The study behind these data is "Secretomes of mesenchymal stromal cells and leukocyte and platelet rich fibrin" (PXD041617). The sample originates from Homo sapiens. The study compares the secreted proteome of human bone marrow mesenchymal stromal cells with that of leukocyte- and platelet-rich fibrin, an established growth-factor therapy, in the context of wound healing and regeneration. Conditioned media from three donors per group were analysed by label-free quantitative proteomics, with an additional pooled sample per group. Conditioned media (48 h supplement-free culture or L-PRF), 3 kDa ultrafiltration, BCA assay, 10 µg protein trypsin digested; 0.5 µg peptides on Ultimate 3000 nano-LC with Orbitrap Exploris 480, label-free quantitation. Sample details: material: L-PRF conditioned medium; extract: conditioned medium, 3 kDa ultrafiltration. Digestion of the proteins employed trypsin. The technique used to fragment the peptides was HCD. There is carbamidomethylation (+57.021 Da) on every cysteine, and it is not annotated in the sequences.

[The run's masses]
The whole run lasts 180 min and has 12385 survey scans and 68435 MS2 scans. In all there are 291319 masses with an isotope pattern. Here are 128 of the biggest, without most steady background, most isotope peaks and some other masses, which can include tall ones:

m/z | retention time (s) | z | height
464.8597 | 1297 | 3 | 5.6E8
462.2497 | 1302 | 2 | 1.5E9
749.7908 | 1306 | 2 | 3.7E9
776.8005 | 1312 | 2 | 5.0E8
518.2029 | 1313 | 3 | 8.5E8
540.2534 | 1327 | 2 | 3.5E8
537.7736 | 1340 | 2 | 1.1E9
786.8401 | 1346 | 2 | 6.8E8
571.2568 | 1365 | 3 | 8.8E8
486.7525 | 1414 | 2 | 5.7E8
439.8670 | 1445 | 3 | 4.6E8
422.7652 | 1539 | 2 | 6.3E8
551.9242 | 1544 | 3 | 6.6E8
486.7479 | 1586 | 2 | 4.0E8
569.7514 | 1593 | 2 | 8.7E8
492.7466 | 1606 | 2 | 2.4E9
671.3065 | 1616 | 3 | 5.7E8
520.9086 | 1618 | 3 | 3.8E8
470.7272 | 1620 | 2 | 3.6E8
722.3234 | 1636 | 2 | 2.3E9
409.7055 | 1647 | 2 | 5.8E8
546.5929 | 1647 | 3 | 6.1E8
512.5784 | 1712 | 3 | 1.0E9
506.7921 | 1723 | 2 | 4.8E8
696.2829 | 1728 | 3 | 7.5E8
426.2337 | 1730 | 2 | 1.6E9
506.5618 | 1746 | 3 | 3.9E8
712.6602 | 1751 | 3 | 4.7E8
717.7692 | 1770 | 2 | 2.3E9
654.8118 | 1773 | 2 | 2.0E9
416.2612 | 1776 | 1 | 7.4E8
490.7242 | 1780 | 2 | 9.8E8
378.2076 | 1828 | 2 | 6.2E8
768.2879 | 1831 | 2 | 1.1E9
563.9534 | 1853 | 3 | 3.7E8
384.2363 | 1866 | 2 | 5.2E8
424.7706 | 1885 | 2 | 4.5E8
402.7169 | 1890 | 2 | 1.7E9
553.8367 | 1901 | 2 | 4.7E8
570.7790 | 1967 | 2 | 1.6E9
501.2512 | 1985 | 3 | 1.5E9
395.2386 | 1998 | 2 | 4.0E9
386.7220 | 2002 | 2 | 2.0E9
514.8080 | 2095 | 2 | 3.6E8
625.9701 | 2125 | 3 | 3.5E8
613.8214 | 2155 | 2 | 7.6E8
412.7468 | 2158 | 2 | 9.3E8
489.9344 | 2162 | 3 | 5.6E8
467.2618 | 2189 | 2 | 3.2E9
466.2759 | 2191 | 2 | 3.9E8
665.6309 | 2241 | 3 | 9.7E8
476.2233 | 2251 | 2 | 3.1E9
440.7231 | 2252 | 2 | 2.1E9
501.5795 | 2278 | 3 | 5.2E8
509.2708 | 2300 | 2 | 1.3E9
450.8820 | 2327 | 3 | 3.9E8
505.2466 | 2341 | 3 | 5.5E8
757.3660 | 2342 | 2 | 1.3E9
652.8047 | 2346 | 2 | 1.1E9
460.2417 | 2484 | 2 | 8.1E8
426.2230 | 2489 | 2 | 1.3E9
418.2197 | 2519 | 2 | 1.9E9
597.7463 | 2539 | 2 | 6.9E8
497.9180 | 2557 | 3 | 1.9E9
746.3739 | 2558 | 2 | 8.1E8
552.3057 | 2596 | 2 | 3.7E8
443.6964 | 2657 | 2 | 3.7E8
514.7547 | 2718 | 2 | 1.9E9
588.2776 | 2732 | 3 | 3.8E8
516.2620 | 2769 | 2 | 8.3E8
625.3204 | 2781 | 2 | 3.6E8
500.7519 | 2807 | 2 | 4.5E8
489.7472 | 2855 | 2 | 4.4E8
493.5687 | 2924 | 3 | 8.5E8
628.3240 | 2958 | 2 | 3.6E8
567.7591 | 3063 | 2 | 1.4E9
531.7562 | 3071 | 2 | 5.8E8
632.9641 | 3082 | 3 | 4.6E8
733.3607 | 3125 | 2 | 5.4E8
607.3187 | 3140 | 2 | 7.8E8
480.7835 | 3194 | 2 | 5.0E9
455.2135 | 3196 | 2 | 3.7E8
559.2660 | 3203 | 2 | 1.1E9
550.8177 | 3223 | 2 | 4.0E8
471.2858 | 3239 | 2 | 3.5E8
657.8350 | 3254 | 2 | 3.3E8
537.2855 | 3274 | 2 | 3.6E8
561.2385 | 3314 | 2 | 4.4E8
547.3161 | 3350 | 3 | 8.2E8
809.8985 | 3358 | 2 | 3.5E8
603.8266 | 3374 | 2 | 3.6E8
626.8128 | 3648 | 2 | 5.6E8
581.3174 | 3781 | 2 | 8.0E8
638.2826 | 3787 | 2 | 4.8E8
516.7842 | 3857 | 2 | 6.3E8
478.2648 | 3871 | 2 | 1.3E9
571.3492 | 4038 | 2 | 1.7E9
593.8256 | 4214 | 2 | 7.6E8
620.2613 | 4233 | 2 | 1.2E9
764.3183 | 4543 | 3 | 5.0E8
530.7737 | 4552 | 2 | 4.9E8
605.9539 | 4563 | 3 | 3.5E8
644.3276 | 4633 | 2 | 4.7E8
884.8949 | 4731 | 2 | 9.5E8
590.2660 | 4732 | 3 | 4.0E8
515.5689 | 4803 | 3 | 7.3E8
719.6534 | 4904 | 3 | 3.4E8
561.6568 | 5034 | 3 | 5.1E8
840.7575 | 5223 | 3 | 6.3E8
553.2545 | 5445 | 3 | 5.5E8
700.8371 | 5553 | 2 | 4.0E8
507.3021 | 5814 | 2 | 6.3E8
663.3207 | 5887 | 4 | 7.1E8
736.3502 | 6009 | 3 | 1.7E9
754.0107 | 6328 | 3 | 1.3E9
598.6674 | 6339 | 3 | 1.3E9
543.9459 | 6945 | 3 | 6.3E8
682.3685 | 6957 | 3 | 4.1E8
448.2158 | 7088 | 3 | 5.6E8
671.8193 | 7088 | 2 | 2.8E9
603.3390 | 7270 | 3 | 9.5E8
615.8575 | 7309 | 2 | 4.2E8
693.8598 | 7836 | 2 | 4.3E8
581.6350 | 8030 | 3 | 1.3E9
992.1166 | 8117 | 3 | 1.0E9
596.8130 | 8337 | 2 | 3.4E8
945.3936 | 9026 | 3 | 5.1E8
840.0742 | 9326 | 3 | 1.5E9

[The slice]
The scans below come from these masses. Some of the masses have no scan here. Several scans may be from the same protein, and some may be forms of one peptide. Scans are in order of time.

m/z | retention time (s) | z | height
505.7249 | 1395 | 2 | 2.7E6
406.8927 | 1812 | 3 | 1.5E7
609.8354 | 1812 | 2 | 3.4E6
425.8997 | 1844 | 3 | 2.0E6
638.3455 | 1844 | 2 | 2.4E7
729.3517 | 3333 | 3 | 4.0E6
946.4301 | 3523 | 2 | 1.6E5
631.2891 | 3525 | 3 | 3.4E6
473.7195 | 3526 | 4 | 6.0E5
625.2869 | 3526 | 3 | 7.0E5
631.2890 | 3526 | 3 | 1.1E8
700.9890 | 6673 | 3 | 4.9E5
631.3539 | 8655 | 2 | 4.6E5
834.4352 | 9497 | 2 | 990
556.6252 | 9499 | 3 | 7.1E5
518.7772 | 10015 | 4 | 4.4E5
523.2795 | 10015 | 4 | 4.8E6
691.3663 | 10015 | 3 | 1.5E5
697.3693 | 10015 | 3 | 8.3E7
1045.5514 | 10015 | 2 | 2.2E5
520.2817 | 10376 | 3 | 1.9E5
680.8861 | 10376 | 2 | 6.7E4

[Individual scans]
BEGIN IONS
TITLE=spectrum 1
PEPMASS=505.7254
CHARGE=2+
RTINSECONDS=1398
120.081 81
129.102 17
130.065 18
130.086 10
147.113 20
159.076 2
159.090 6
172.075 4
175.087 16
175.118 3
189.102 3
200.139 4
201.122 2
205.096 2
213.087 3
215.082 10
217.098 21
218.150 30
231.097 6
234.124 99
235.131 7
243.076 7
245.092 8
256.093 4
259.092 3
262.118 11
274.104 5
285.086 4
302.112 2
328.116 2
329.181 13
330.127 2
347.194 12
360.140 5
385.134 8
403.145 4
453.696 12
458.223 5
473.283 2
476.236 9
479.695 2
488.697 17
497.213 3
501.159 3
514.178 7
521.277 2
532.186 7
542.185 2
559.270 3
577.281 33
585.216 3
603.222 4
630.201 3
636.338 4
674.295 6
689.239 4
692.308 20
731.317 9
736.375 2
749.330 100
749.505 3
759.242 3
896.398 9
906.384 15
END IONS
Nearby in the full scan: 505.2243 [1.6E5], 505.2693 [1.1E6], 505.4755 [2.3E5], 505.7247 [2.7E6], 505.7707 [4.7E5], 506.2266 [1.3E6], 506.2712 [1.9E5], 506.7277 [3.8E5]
Assignments: 749.330 y7, 234.124 a2, 120.081 imm F, 577.281 y5, 218.150 y2, 692.308 y6, 147.113 y1, 129.102 y1-H2O, 329.181 y3-H2O, 347.194 y3, 262.118 b2, 130.086 y1-NH3, 731.317 y7-H2O, 896.398 y8, 476.236 y4, 245.092 b2-NH3, 231.097 TE internal, 674.295 y6-H2O, 458.223 y4-H2O, 360.140 TEE internal, 274.104 GDT internal, 256.093 GDT-H2O internal, 403.145 GDTE internal, 200.139 y2-H2O, 259.092 EE internal, 213.087 TE-H2O internal, 559.270 y5-H2O, 497.213 precursor-NH3++, 302.112 b3-NH3, 205.096 FG internal, 330.127 EEA internal, 201.122 y2-NH3
Match: NFGDTEEAK
Certainty: almost certain
From: Alpha-1-antitrypsin (SERPINA1, P01009)

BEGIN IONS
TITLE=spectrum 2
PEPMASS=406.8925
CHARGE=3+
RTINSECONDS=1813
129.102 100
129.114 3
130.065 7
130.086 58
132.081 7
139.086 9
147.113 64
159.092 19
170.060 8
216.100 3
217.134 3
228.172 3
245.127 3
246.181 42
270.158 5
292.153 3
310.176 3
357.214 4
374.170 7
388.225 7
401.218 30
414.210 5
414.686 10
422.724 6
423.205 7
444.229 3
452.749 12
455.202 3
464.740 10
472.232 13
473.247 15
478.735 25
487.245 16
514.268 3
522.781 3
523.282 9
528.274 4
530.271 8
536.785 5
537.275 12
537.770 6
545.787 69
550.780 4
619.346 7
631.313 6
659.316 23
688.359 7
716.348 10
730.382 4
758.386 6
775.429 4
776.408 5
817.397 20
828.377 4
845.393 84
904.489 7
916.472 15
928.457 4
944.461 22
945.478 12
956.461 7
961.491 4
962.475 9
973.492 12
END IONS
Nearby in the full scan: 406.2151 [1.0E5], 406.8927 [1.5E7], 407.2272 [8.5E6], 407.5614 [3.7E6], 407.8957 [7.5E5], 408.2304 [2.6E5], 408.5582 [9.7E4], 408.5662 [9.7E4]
Assignments: 129.102 y1-H2O, 545.787 y8++, 147.113 y1, 130.086 y1-NH3, 246.181 y2, 401.218 precursor-NH3+++, 478.735 b7-NH3++, 159.092 imm W, 487.245 b7++, 472.232 WER internal, 537.275 y8-NH3++, 452.749 y7++, 973.492 b7, 530.271 ERPF internal, 388.225 y6++, 619.346 y5, 956.461 b7-NH3, 374.170 PFE internal, 904.489 y7, 422.724 b6++, 414.210 b6-NH3++, 536.785 b8++, 357.214 y3-H2O, 528.274 b8-NH3++, 129.114 imm R, 228.172 y2-H2O, 310.176 y5++, 217.134 PF-CO internal, 245.127 PF internal, 292.153 b4-NH3++, 444.229 b3
Match: KWERPFEVK
Certainty: almost certain
From: Alpha-1-antitrypsin (SERPINA1, P01009)

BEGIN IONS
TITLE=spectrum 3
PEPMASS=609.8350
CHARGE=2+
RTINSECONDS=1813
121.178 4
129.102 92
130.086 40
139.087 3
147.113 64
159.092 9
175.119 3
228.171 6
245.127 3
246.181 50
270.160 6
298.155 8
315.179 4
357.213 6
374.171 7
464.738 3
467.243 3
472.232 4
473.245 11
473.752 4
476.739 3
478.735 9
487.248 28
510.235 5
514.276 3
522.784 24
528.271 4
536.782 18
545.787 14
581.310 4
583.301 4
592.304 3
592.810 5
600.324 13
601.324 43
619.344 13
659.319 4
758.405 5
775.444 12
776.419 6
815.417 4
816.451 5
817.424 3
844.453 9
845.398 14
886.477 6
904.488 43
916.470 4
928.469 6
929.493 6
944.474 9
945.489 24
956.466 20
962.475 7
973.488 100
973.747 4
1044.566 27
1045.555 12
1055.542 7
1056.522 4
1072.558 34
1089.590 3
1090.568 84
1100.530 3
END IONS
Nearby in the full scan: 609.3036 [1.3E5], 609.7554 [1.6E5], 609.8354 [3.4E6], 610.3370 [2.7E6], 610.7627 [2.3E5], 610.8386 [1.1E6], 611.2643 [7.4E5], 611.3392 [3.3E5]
Same neutral mass as scan 2, in a different charge state and at about the same time. The peaks in common include that scan's b7, b7++, b8++, y1, y2, y5, y7 and y8++.
Assignments: 973.488 b7, 129.102 y1-H2O, 1090.568 y8, 147.113 y1, 246.181 y2, 904.488 y7, 601.324 precursor-NH3++, 130.086 y1-NH3, 1072.558 b8, 487.248 b7++, 1044.566 a8, 945.489 a7, 956.466 b7-NH3, 536.782 b8++, 545.787 y8++, 600.324 b4, 619.344 y5, 775.444 y6, 159.092 imm W, 844.453 b6, 478.735 b7-NH3++, 298.155 b2-NH3, 374.171 PFE internal, 357.213 y3-H2O, 886.477 y7-H2O, 228.171 y2-H2O, 816.451 a6, 315.179 b2, 472.232 WER internal, 583.301 b4-NH3, 528.271 b8-NH3++, 245.127 PF internal
Match: KWERPFEVK
Certainty: almost certain
From: Alpha-1-antitrypsin (SERPINA1, P01009)

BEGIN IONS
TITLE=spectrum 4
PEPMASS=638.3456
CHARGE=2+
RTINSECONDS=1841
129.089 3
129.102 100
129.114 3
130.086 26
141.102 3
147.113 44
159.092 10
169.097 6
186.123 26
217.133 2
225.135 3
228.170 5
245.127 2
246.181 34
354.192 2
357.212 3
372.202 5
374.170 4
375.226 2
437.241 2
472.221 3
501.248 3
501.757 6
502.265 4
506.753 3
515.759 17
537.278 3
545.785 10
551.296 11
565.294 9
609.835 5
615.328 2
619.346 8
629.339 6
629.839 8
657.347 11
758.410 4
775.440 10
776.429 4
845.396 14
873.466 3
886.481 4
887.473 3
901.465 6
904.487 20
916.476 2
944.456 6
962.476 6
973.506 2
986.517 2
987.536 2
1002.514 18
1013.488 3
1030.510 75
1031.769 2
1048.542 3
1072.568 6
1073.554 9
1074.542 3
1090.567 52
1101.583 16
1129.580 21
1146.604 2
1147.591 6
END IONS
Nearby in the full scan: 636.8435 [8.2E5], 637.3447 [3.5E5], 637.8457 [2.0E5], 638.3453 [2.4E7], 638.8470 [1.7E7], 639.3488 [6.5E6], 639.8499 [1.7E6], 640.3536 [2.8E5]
Relative to scan 2, the neutral mass is about 57.02 Da heavier. The peaks in common include that scan's y1, y2, y5, y7 and y8++. Shifted by that mass, divided by the ion's charge: scan 2's b3 to 501.248 (b4 here), b7 to 1030.510 (b8 here), b7++ to 515.759 (b8++ here), b8++ to 565.294 (b9++ here).
Assignments: 129.102 y1-H2O, 1030.510 b8, 1090.567 y8, 147.113 y1, 246.181 y2, 186.123 b2, 130.086 y1-NH3, 1129.580 b9, 904.487 y7, 1002.514 a8, 515.759 b8++, 1101.583 a9, 657.347 b5, 545.785 y8++, 775.440 y6, 159.092 imm W, 565.294 b9++, 619.346 y5, 629.839 precursor-NH3++, 901.465 b7, 169.097 b2-NH3, 629.339 precursor-H2O++, 1072.568 y8-H2O, 372.202 b3, 609.835 y9++, 228.170 y2-H2O, 374.170 PFE internal, 886.481 y7-H2O, 537.278 y8-NH3++, 1013.488 b8-NH3, 357.212 y3-H2O, 129.114 imm R, 506.753 b8-H2O++, 501.248 b4, 217.133 PF-CO internal, 375.226 y3, 245.127 PF internal, 354.192 b3-H2O
Match: GKWERPFEVK
Certainty: almost certain
From: Alpha-1-antitrypsin (SERPINA1, P01009)

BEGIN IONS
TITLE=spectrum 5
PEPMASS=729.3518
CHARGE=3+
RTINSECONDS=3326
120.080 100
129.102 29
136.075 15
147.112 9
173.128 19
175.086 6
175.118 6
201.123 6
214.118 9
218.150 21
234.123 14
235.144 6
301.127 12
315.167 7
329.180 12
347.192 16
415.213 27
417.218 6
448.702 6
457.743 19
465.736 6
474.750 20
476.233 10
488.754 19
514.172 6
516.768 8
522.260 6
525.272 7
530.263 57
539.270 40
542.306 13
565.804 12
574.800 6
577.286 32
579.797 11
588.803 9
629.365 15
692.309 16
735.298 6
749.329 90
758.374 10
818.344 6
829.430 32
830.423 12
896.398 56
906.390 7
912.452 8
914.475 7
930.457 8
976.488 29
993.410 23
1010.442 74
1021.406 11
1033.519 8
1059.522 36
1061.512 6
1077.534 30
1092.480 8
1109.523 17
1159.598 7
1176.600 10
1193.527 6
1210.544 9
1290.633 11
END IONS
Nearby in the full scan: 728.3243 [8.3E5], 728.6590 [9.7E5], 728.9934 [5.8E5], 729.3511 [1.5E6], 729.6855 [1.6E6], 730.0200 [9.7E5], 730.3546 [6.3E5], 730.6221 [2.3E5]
Compared with scan 1, the neutral mass is about 1175.60 Da heavier. Shared peaks include scan 1's y1, y2, y3, y4, y5, y6, y7 and y8.
Assignments: 120.080 imm F, 749.329 y7, 1010.442 y9, 530.263 b9-H2O++, 896.398 y8, 539.270 b9++, 1059.522 b9-H2O, 577.286 y5, 1077.534 b9, 129.102 y1-H2O, 976.488 b8, 415.213 b7++, 993.410 y9-NH3, 218.150 y2, 488.754 b8++, 692.309 y6, 347.192 y3, 136.075 imm Y, 542.306 b4, 301.127 YH internal, 329.180 y3-H2O, 579.797 b10-H2O++, 1290.633 b11, 476.233 y4, 758.374 b6, 1176.600 b10, 214.118 VN internal, 147.112 y1, 1210.544 y11, 588.803 b10++, 1092.480 y10-NH3, 315.167 TVN internal, 201.123 y2-NH3, 1193.527 y11-NH3, 448.702 y8++
Match: KLYHSEAFTVNFGDTEEAK
Certainty: almost certain
From: Alpha-1-antitrypsin (SERPINA1, P01009)

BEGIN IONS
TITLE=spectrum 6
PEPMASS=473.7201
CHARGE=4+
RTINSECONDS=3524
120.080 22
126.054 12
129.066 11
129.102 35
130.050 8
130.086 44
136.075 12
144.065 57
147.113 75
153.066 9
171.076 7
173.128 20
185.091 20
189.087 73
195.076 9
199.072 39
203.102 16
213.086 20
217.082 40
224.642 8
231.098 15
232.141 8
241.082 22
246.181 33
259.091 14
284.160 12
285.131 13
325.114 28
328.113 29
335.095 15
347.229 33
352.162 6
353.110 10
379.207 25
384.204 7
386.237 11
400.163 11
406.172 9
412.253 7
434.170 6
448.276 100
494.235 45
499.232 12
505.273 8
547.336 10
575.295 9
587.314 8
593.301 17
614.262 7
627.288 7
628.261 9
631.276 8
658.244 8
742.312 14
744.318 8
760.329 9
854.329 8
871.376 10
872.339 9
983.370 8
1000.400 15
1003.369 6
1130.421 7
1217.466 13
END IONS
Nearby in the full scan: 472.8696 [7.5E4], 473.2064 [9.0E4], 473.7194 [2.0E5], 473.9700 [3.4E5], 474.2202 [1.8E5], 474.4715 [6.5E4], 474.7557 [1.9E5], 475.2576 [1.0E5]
Assignments: 448.276 y4, 147.113 y1, 189.087 a2, 130.086 y1-NH3, 217.082 b2, 199.072 b2-H2O, 129.102 y1-H2O, 246.181 y2, 347.229 y3, 328.113 b3-H2O, 241.082 EE-H2O internal, 120.080 imm F, 185.091 TT-H2O internal, 213.086 TE-H2O internal, 203.102 TT internal, 231.098 TE internal, 259.091 EE internal, 1217.466 b10, 499.232 DFHV internal, 400.163 DFH internal, 505.273 y9-NH3++, 224.642 y4++, 587.314 y10++, 384.204 FHV internal, 1003.369 b8, 352.162 HVD internal
Match: DTEEEDFHVDQVTTVK
Certainty: almost certain
From: Alpha-1-antitrypsin (SERPINA1, P01009)

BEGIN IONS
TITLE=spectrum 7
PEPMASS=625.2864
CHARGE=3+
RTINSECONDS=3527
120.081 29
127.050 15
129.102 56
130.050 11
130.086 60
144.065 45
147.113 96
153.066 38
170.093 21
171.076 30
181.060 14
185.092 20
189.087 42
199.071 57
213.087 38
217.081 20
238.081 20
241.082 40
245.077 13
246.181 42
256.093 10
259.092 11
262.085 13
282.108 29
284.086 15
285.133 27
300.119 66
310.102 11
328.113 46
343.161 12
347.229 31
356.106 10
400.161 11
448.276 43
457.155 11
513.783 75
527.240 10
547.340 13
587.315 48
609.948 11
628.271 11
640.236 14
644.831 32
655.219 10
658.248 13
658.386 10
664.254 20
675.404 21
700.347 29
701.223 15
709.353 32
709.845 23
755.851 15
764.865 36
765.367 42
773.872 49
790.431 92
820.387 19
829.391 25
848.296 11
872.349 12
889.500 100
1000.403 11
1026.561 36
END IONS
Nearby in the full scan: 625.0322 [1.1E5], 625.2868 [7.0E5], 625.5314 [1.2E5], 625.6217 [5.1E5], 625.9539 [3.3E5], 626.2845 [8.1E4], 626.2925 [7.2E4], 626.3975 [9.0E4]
Assignments: 889.500 y8, 147.113 y1, 790.431 y7, 513.783 y9++, 300.119 a3, 130.086 y1-NH3, 199.071 b2-H2O, 129.102 y1-H2O, 773.872 y13++, 587.315 y10++, 328.113 b3, 448.276 y4, 189.087 a2, 765.367 y13-NH3++, 246.181 y2, 241.082 E[Dehydrated]E internal, 213.087 TE[Dehydrated] internal, 1026.561 y9, 764.865 y13-H2O++, 644.831 y11++, 709.353 y12++, 347.229 y3, 120.081 imm F, 700.347 y12-H2O++, 285.133 FH internal, 829.391 y14++, 675.404 y6, 217.081 b2, 664.254 b11++, 185.092 TE[Dehydrated]-CO internal, 820.387 y14-H2O++, 701.223 b6, 245.077 ED internal, 547.340 y5, 343.161 VDQ internal, 310.102 b3-H2O, 457.155 b4, 848.296 b7, 400.161 DFH internal, 259.092 EE internal, 658.386 y6-NH3
Match: DTE[Dehydrated]EEDFHVDQVTTVK
Certainty: less likely
Could also be: DTEE[Dehydrated]EDFHVDQVTTVK (less likely); DT[Dehydrated]EEEDFHVDQVTTVK (less likely); DTEEE[Dehydrated]DFHVDQVTTVK (less likely)
These differ only in where the modification sits.
From: Alpha-1-antitrypsin (SERPINA1, P01009), if the peptide is right

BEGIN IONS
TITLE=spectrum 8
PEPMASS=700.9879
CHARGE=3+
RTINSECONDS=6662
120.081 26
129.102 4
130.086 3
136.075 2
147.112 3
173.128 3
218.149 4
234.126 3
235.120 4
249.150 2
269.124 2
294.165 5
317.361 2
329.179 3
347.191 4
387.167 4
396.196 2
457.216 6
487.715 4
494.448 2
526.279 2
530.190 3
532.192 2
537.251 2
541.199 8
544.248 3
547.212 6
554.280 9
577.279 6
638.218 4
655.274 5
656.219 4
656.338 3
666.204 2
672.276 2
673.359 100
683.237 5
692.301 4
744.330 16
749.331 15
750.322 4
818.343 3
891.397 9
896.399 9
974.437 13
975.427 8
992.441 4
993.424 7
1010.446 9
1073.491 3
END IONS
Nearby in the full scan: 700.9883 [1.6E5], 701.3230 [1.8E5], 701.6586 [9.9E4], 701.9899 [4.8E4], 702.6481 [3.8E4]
Relative to scan 5, the neutral mass is about 85.09 Da lighter. The peaks in common include that scan's y1, y2, y3, y5, y6, y7, y8 and y9. Shifted by that mass: scan 5's b4 to 457.216 (b3 here), b8 to 891.397 (b7 here), b9 to 992.441 (b8 here).
Assignments: 120.081 imm F, 744.330 b6, 749.331 y7, 974.437 b8-H2O, 1010.446 y9, 896.399 y8, 891.397 b7, 993.424 y9-NH3, 577.279 y5, 457.216 b3, 655.274 b5-H2O, 218.149 y2, 347.191 y3, 129.102 a1, 487.715 b8-H2O++, 692.301 y6, 992.441 b8, 544.248 b4, 1073.491 b9-H2O, 147.112 y1, 329.179 y3-H2O, 130.086 y1-NH3, 537.251 b9-H2O++, 136.075 imm Y
Match: [Carbamyl]-LYHSEAFTVNFGDTEEAK
Certainty: highly likely
From: Alpha-1-antitrypsin (SERPINA1, P01009)

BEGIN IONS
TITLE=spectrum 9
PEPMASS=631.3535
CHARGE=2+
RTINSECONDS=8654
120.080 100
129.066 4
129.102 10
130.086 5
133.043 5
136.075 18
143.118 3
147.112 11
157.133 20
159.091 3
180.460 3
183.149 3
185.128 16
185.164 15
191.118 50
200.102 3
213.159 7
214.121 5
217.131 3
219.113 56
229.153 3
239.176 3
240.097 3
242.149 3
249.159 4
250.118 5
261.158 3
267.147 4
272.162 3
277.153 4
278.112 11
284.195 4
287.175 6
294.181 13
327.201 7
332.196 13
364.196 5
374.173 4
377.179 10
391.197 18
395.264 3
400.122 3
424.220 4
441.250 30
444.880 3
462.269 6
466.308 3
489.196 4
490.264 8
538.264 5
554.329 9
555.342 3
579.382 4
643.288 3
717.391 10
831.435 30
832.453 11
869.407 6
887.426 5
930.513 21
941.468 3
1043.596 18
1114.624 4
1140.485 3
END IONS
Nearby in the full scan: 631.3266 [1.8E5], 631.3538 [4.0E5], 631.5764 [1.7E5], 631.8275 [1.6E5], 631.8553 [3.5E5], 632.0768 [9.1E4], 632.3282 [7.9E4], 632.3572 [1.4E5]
Assignments: 120.080 imm F, 219.113 b2, 191.118 a2, 441.250 y3, 831.435 y6, 930.513 y7, 157.133 AL-CO internal, 136.075 imm Y, 1043.596 y8, 391.197 NYI internal, 185.128 AL internal, 185.164 LV-CO internal, 332.196 b3, 294.181 y2, 147.112 y1, 278.112 NY internal, 717.391 y5, 129.102 y1-H2O, 377.179 VNY internal, 554.329 y4, 490.264 LVNY internal, 213.159 LV internal, 327.201 LVN internal, 130.086 y1-NH3, 250.118 NY-CO internal, 538.264 NYIF internal, 1114.624 y9, 424.220 y3-NH3, 277.153 y2-NH3, 284.195 ALV internal, 261.158 IF internal
Match: FALVNYIFFK
Certainty: almost certain
From: Alpha-1-antitrypsin (SERPINA1, P01009)

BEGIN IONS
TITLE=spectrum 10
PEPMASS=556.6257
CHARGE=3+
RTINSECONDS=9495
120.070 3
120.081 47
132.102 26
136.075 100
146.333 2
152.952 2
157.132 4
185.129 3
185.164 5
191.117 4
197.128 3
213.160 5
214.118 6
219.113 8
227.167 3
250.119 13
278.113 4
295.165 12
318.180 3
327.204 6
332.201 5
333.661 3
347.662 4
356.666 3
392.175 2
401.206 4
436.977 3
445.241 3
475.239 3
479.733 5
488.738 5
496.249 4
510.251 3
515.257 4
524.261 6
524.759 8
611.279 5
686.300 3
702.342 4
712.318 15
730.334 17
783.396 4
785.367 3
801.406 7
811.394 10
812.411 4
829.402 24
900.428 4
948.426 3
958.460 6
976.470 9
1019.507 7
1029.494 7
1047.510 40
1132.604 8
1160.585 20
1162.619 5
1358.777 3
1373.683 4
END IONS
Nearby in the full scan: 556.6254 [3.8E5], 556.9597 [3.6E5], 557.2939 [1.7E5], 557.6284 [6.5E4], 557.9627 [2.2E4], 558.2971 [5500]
Assignments: 136.075 imm Y, 120.081 imm F, 1047.510 b9, 132.102 y1, 829.402 b7, 1160.585 b10, 730.334 b6, 712.318 b6-H2O, 250.119 NY-CO internal, 295.165 y2, 811.394 b7-H2O, 976.470 b8, 219.113 FA internal, 1029.494 b9-H2O, 1019.507 a9, 801.406 a7, 958.460 b8-H2O, 214.118 VN internal, 524.261 b9++, 327.204 LVN internal, 213.160 LV internal, 488.738 b8++, 479.733 b8-H2O++, 185.164 LV-CO internal, 611.279 b5-H2O, 278.113 NY internal, 191.117 FA-CO internal, 702.342 a6, 496.249 b4-H2O, 515.257 b9-H2O++, 157.132 AL-CO internal, 356.666 b6-H2O++, 185.129 AL internal, 318.180 VFA internal
Match: ELDRDTVFALVNYI
Certainty: almost certain
From: Alpha-1-antitrypsin (SERPINA1, P01009)

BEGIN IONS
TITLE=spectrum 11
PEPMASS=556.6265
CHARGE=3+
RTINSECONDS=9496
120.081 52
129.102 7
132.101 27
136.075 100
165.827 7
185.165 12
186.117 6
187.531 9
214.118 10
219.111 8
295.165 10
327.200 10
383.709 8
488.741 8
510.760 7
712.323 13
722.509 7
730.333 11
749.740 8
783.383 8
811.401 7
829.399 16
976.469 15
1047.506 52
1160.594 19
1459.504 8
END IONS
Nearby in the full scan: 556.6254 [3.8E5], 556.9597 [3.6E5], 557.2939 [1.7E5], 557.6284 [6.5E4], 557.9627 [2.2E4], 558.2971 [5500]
The same precursor as scan 10 and at about the same time. The peaks in common include that scan's b6, b7, b8, b8++, b9, b10, y1 and y2.
Assignments: 136.075 imm Y, 120.081 imm F, 1047.506 b9, 132.101 y1, 1160.594 b10, 829.399 b7, 976.469 b8, 712.323 b6-H2O, 730.333 b6, 295.165 y2, 327.200 LVN internal, 214.118 VN internal, 488.741 b8++, 219.111 FA internal, 811.401 b7-H2O
Match: ELDRDTVFALVNYI
Certainty: almost certain
From: Alpha-1-antitrypsin (SERPINA1, P01009)

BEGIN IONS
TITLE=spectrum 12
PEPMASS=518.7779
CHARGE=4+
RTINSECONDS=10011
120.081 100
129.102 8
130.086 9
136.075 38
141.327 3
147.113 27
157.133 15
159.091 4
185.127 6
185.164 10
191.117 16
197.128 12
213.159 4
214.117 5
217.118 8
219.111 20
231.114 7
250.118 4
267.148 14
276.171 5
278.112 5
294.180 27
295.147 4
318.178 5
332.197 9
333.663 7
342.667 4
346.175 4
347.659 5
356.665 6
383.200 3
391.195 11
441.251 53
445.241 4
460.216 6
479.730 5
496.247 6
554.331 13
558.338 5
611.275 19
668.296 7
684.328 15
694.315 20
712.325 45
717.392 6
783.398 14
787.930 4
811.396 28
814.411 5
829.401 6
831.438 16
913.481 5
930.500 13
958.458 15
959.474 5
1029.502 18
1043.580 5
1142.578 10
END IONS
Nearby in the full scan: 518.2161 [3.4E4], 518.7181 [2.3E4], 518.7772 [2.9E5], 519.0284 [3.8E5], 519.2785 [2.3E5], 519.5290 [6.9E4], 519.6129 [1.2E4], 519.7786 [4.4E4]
Compared with scan 9, this peptide measures about 810.39 Da heavier. The peaks in common include scan 9's y1, y2, y3, y4, y5, y6, y7 and y8. Moved by the same mass: that scan's b2 to 1029.502 (b9 here), b3 to 1142.578 (b10 here).
Assignments: 120.081 imm F, 441.251 y3, 712.325 b6, 136.075 imm Y, 811.396 b7, 147.113 y1, 294.180 y2, 694.315 b6-H2O, 219.111 FA internal, 611.275 b5, 1029.502 b9, 191.117 FA-CO internal, 831.438 y6, 684.328 a6, 157.133 AL-CO internal, 958.458 b8, 783.398 a7, 554.331 y4, 930.500 y7, 197.128 a2, 391.195 NYI internal, 1142.578 b10, 185.164 LV-CO internal, 130.086 y1-NH3, 332.197 FAL internal, 129.102 y1-H2O, 496.247 b4, 356.665 b6++, 185.127 AL internal, 717.392 y5, 278.112 NY internal, 1043.580 y8, 214.117 VN internal, 814.411 y6-NH3, 913.481 y7-NH3, 347.659 b6-H2O++, 479.730 b8++, 318.178 VFA internal, 276.171 y2-H2O, 250.118 NY-CO internal, 213.159 LV internal
Match: [Glu->pyro-Glu]-ELDRDTVFALVNYIFFK
Certainty: more likely than not
From: Alpha-1-antitrypsin (SERPINA1, P01009), if the peptide is right

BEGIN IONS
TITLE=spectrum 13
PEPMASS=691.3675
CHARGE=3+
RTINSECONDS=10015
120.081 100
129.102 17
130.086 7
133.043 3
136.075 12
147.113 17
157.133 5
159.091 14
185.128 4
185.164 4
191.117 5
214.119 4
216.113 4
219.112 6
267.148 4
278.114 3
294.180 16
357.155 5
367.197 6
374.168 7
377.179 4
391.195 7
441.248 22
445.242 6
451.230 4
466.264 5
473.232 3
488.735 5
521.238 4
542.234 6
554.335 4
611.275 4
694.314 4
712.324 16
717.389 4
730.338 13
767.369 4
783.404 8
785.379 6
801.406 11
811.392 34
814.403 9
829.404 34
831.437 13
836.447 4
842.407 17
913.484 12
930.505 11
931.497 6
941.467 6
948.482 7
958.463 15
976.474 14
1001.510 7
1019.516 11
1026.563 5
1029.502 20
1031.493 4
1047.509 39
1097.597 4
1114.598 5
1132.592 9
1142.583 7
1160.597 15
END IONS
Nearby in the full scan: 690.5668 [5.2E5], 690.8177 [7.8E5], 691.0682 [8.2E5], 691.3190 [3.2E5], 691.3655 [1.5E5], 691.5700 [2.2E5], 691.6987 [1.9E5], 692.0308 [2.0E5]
Assignments: -
Match: no confident match

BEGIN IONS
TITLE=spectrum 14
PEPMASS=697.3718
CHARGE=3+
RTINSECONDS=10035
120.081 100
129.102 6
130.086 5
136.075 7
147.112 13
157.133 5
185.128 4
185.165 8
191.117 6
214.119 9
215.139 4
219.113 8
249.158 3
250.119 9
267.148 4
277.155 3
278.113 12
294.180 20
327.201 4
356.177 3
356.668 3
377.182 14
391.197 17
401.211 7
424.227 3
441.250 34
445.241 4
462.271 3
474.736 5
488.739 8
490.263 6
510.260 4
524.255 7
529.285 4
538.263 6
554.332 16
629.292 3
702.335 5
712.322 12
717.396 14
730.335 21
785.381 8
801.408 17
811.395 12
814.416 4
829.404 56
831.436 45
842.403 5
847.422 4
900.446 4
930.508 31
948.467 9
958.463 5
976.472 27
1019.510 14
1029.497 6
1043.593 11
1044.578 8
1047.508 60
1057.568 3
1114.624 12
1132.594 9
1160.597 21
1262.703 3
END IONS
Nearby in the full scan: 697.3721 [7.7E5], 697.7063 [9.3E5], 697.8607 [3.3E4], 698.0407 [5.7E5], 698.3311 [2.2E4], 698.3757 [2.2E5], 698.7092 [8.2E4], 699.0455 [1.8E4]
Against scan 11, this peptide measures about 422.24 Da heavier. The peaks in common include scan 11's b6, b7, b8, b8++, b9 and b10. Moved by the same mass: scan 11's y1 to 554.332 (y4 here), y2 to 717.396 (y5 here).
Assignments: 120.081 imm F, 1047.508 b9, 829.404 b7, 831.436 y6, 441.250 y3, 930.508 y7, 976.472 b8, 730.335 b6, 1160.597 b10, 294.180 y2, 391.197 NYI internal, 801.408 a7, 554.332 y4, 377.182 VNY internal, 1019.510 a9, 717.396 y5, 147.112 y1, 1114.624 y9, 278.113 NY internal, 811.395 b7-H2O, 712.322 b6-H2O, 1043.593 y8, 250.119 NY-CO internal, 1132.594 a10, 214.119 VN internal, 219.113 FA internal, 488.739 b8++, 136.075 imm Y, 524.255 b9++, 538.263 NYIF internal, 129.102 y1-H2O, 1029.497 b9-H2O, 490.263 LVNY internal, 191.117 FA-CO internal, 130.086 y1-NH3, 958.463 b8-H2O, 157.133 AL-CO internal, 702.335 a6, 814.416 y6-NH3, 215.139 a2, 327.201 LVN internal, 185.128 AL internal, 277.155 y2-NH3, 629.292 b5, 424.227 y3-NH3, 356.668 b6-H2O++
Match: ELDRDTVFALVNYIFFK
Certainty: almost certain
From: Alpha-1-antitrypsin (SERPINA1, P01009)

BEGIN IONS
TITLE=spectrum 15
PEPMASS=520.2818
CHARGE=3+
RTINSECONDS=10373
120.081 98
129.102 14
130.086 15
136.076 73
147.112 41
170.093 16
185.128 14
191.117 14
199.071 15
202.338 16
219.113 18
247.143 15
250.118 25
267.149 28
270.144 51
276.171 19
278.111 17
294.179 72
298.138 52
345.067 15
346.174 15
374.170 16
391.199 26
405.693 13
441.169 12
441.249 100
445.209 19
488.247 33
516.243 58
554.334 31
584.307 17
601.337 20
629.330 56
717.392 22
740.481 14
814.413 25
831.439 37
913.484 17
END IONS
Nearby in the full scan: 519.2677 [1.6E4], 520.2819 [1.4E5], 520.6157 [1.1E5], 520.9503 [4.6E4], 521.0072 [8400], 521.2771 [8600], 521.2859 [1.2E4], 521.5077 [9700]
Compared with scan 9, this peptide measures about 297.13 Da heavier. Shared peaks include scan 9's y1, y2, y3, y4, y5 and y6. Shifted by that mass: that scan's b2 to 516.243 (b5 here), b3 to 629.330 (b6 here).
Assignments: 441.249 y3, 120.081 imm F, 136.076 imm Y, 294.179 y2, 516.243 b5, 629.330 b6, 298.138 b3, 270.144 a3, 147.112 y1, 831.439 y6, 488.247 a5, 554.334 y4, 391.199 NYI internal, 814.413 y6-NH3, 250.118 NY-CO internal, 717.392 y5, 601.337 a6, 276.171 y2-H2O, 445.209 b4, 219.113 FA internal, 913.484 y7-NH3, 278.111 NY internal, 130.086 y1-NH3, 247.143 VF internal, 199.071 b2, 129.102 y1-H2O, 191.117 FA-CO internal, 185.128 AL internal
Match: DT[Dehydrated]VFALVNYIFFK
Certainty: about even
Could also be: D[Dehydrated]TVFALVNYIFFK (less likely)
These differ only in where the modification sits.
From: Alpha-1-antitrypsin (SERPINA1, P01009)

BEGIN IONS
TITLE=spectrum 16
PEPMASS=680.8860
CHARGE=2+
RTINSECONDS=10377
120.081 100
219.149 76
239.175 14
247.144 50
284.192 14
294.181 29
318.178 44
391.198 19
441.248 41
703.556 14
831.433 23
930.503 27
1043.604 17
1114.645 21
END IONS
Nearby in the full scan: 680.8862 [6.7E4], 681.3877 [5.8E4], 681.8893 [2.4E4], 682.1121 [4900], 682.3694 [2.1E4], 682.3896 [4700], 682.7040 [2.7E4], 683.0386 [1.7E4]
Relative to scan 9, this peptide measures about 99.06 Da heavier. Shared peaks include that scan's y2, y3, y6, y7, y8 and y9. Shifted by that mass: that scan's b2 to 318.178 (b3 here).
Assignments: 120.081 imm F, 219.149 a2, 247.144 b2, 318.178 b3, 441.248 y3, 294.181 y2, 930.503 y7, 831.433 y6, 1114.645 y9, 391.198 NYI internal, 1043.604 y8
Match: VFALVNYIFFK
Certainty: almost certain
From: Alpha-1-antitrypsin (SERPINA1, P01009)

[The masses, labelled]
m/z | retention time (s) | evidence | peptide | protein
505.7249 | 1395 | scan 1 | NFGDTEEAK | SERPINA1
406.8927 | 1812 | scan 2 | KWERPFEVK | SERPINA1
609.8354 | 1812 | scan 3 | KWERPFEVK | SERPINA1
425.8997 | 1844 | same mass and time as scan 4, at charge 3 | GKWERPFEVK | SERPINA1
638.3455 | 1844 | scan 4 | GKWERPFEVK | SERPINA1
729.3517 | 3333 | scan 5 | KLYHSEAFTVNFGDTEEAK | SERPINA1
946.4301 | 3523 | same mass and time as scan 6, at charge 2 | DTEEEDFHVDQVTTVK | SERPINA1
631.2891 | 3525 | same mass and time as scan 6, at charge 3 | DTEEEDFHVDQVTTVK | SERPINA1
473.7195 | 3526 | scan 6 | DTEEEDFHVDQVTTVK | SERPINA1
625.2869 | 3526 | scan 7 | DTE[Dehydrated]EEDFHVDQVTTVK (only a guess) | SERPINA1, if the peptide is right
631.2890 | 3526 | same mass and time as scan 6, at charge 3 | DTEEEDFHVDQVTTVK | SERPINA1
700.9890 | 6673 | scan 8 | [Carbamyl]-LYHSEAFTVNFGDTEEAK | SERPINA1
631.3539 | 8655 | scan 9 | FALVNYIFFK | SERPINA1
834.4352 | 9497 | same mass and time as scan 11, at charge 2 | ELDRDTVFALVNYI | SERPINA1
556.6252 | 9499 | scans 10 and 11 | ELDRDTVFALVNYI | SERPINA1
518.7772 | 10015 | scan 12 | [Glu->pyro-Glu]-ELDRDTVFALVNYIFFK (uncertain) | SERPINA1, if the peptide is right
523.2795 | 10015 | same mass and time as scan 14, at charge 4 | ELDRDTVFALVNYIFFK | SERPINA1
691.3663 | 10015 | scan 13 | unknown | -
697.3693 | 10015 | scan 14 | ELDRDTVFALVNYIFFK | SERPINA1
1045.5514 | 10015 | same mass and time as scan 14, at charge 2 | ELDRDTVFALVNYIFFK | SERPINA1
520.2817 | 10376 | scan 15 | DT[Dehydrated]VFALVNYIFFK (site uncertain) | SERPINA1
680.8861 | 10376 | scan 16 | VFALVNYIFFK | SERPINA1

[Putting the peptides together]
- Scans 1, 2, 3, 4, 5, 6, 8, 9, 10, 11, 14, 15 and 16: 11 peptides of Alpha-1-antitrypsin (SERPINA1, P01009). These scans cover residues 160-178 and 199-241 of its 418 residues. Scans 7 and 12 may belong here too.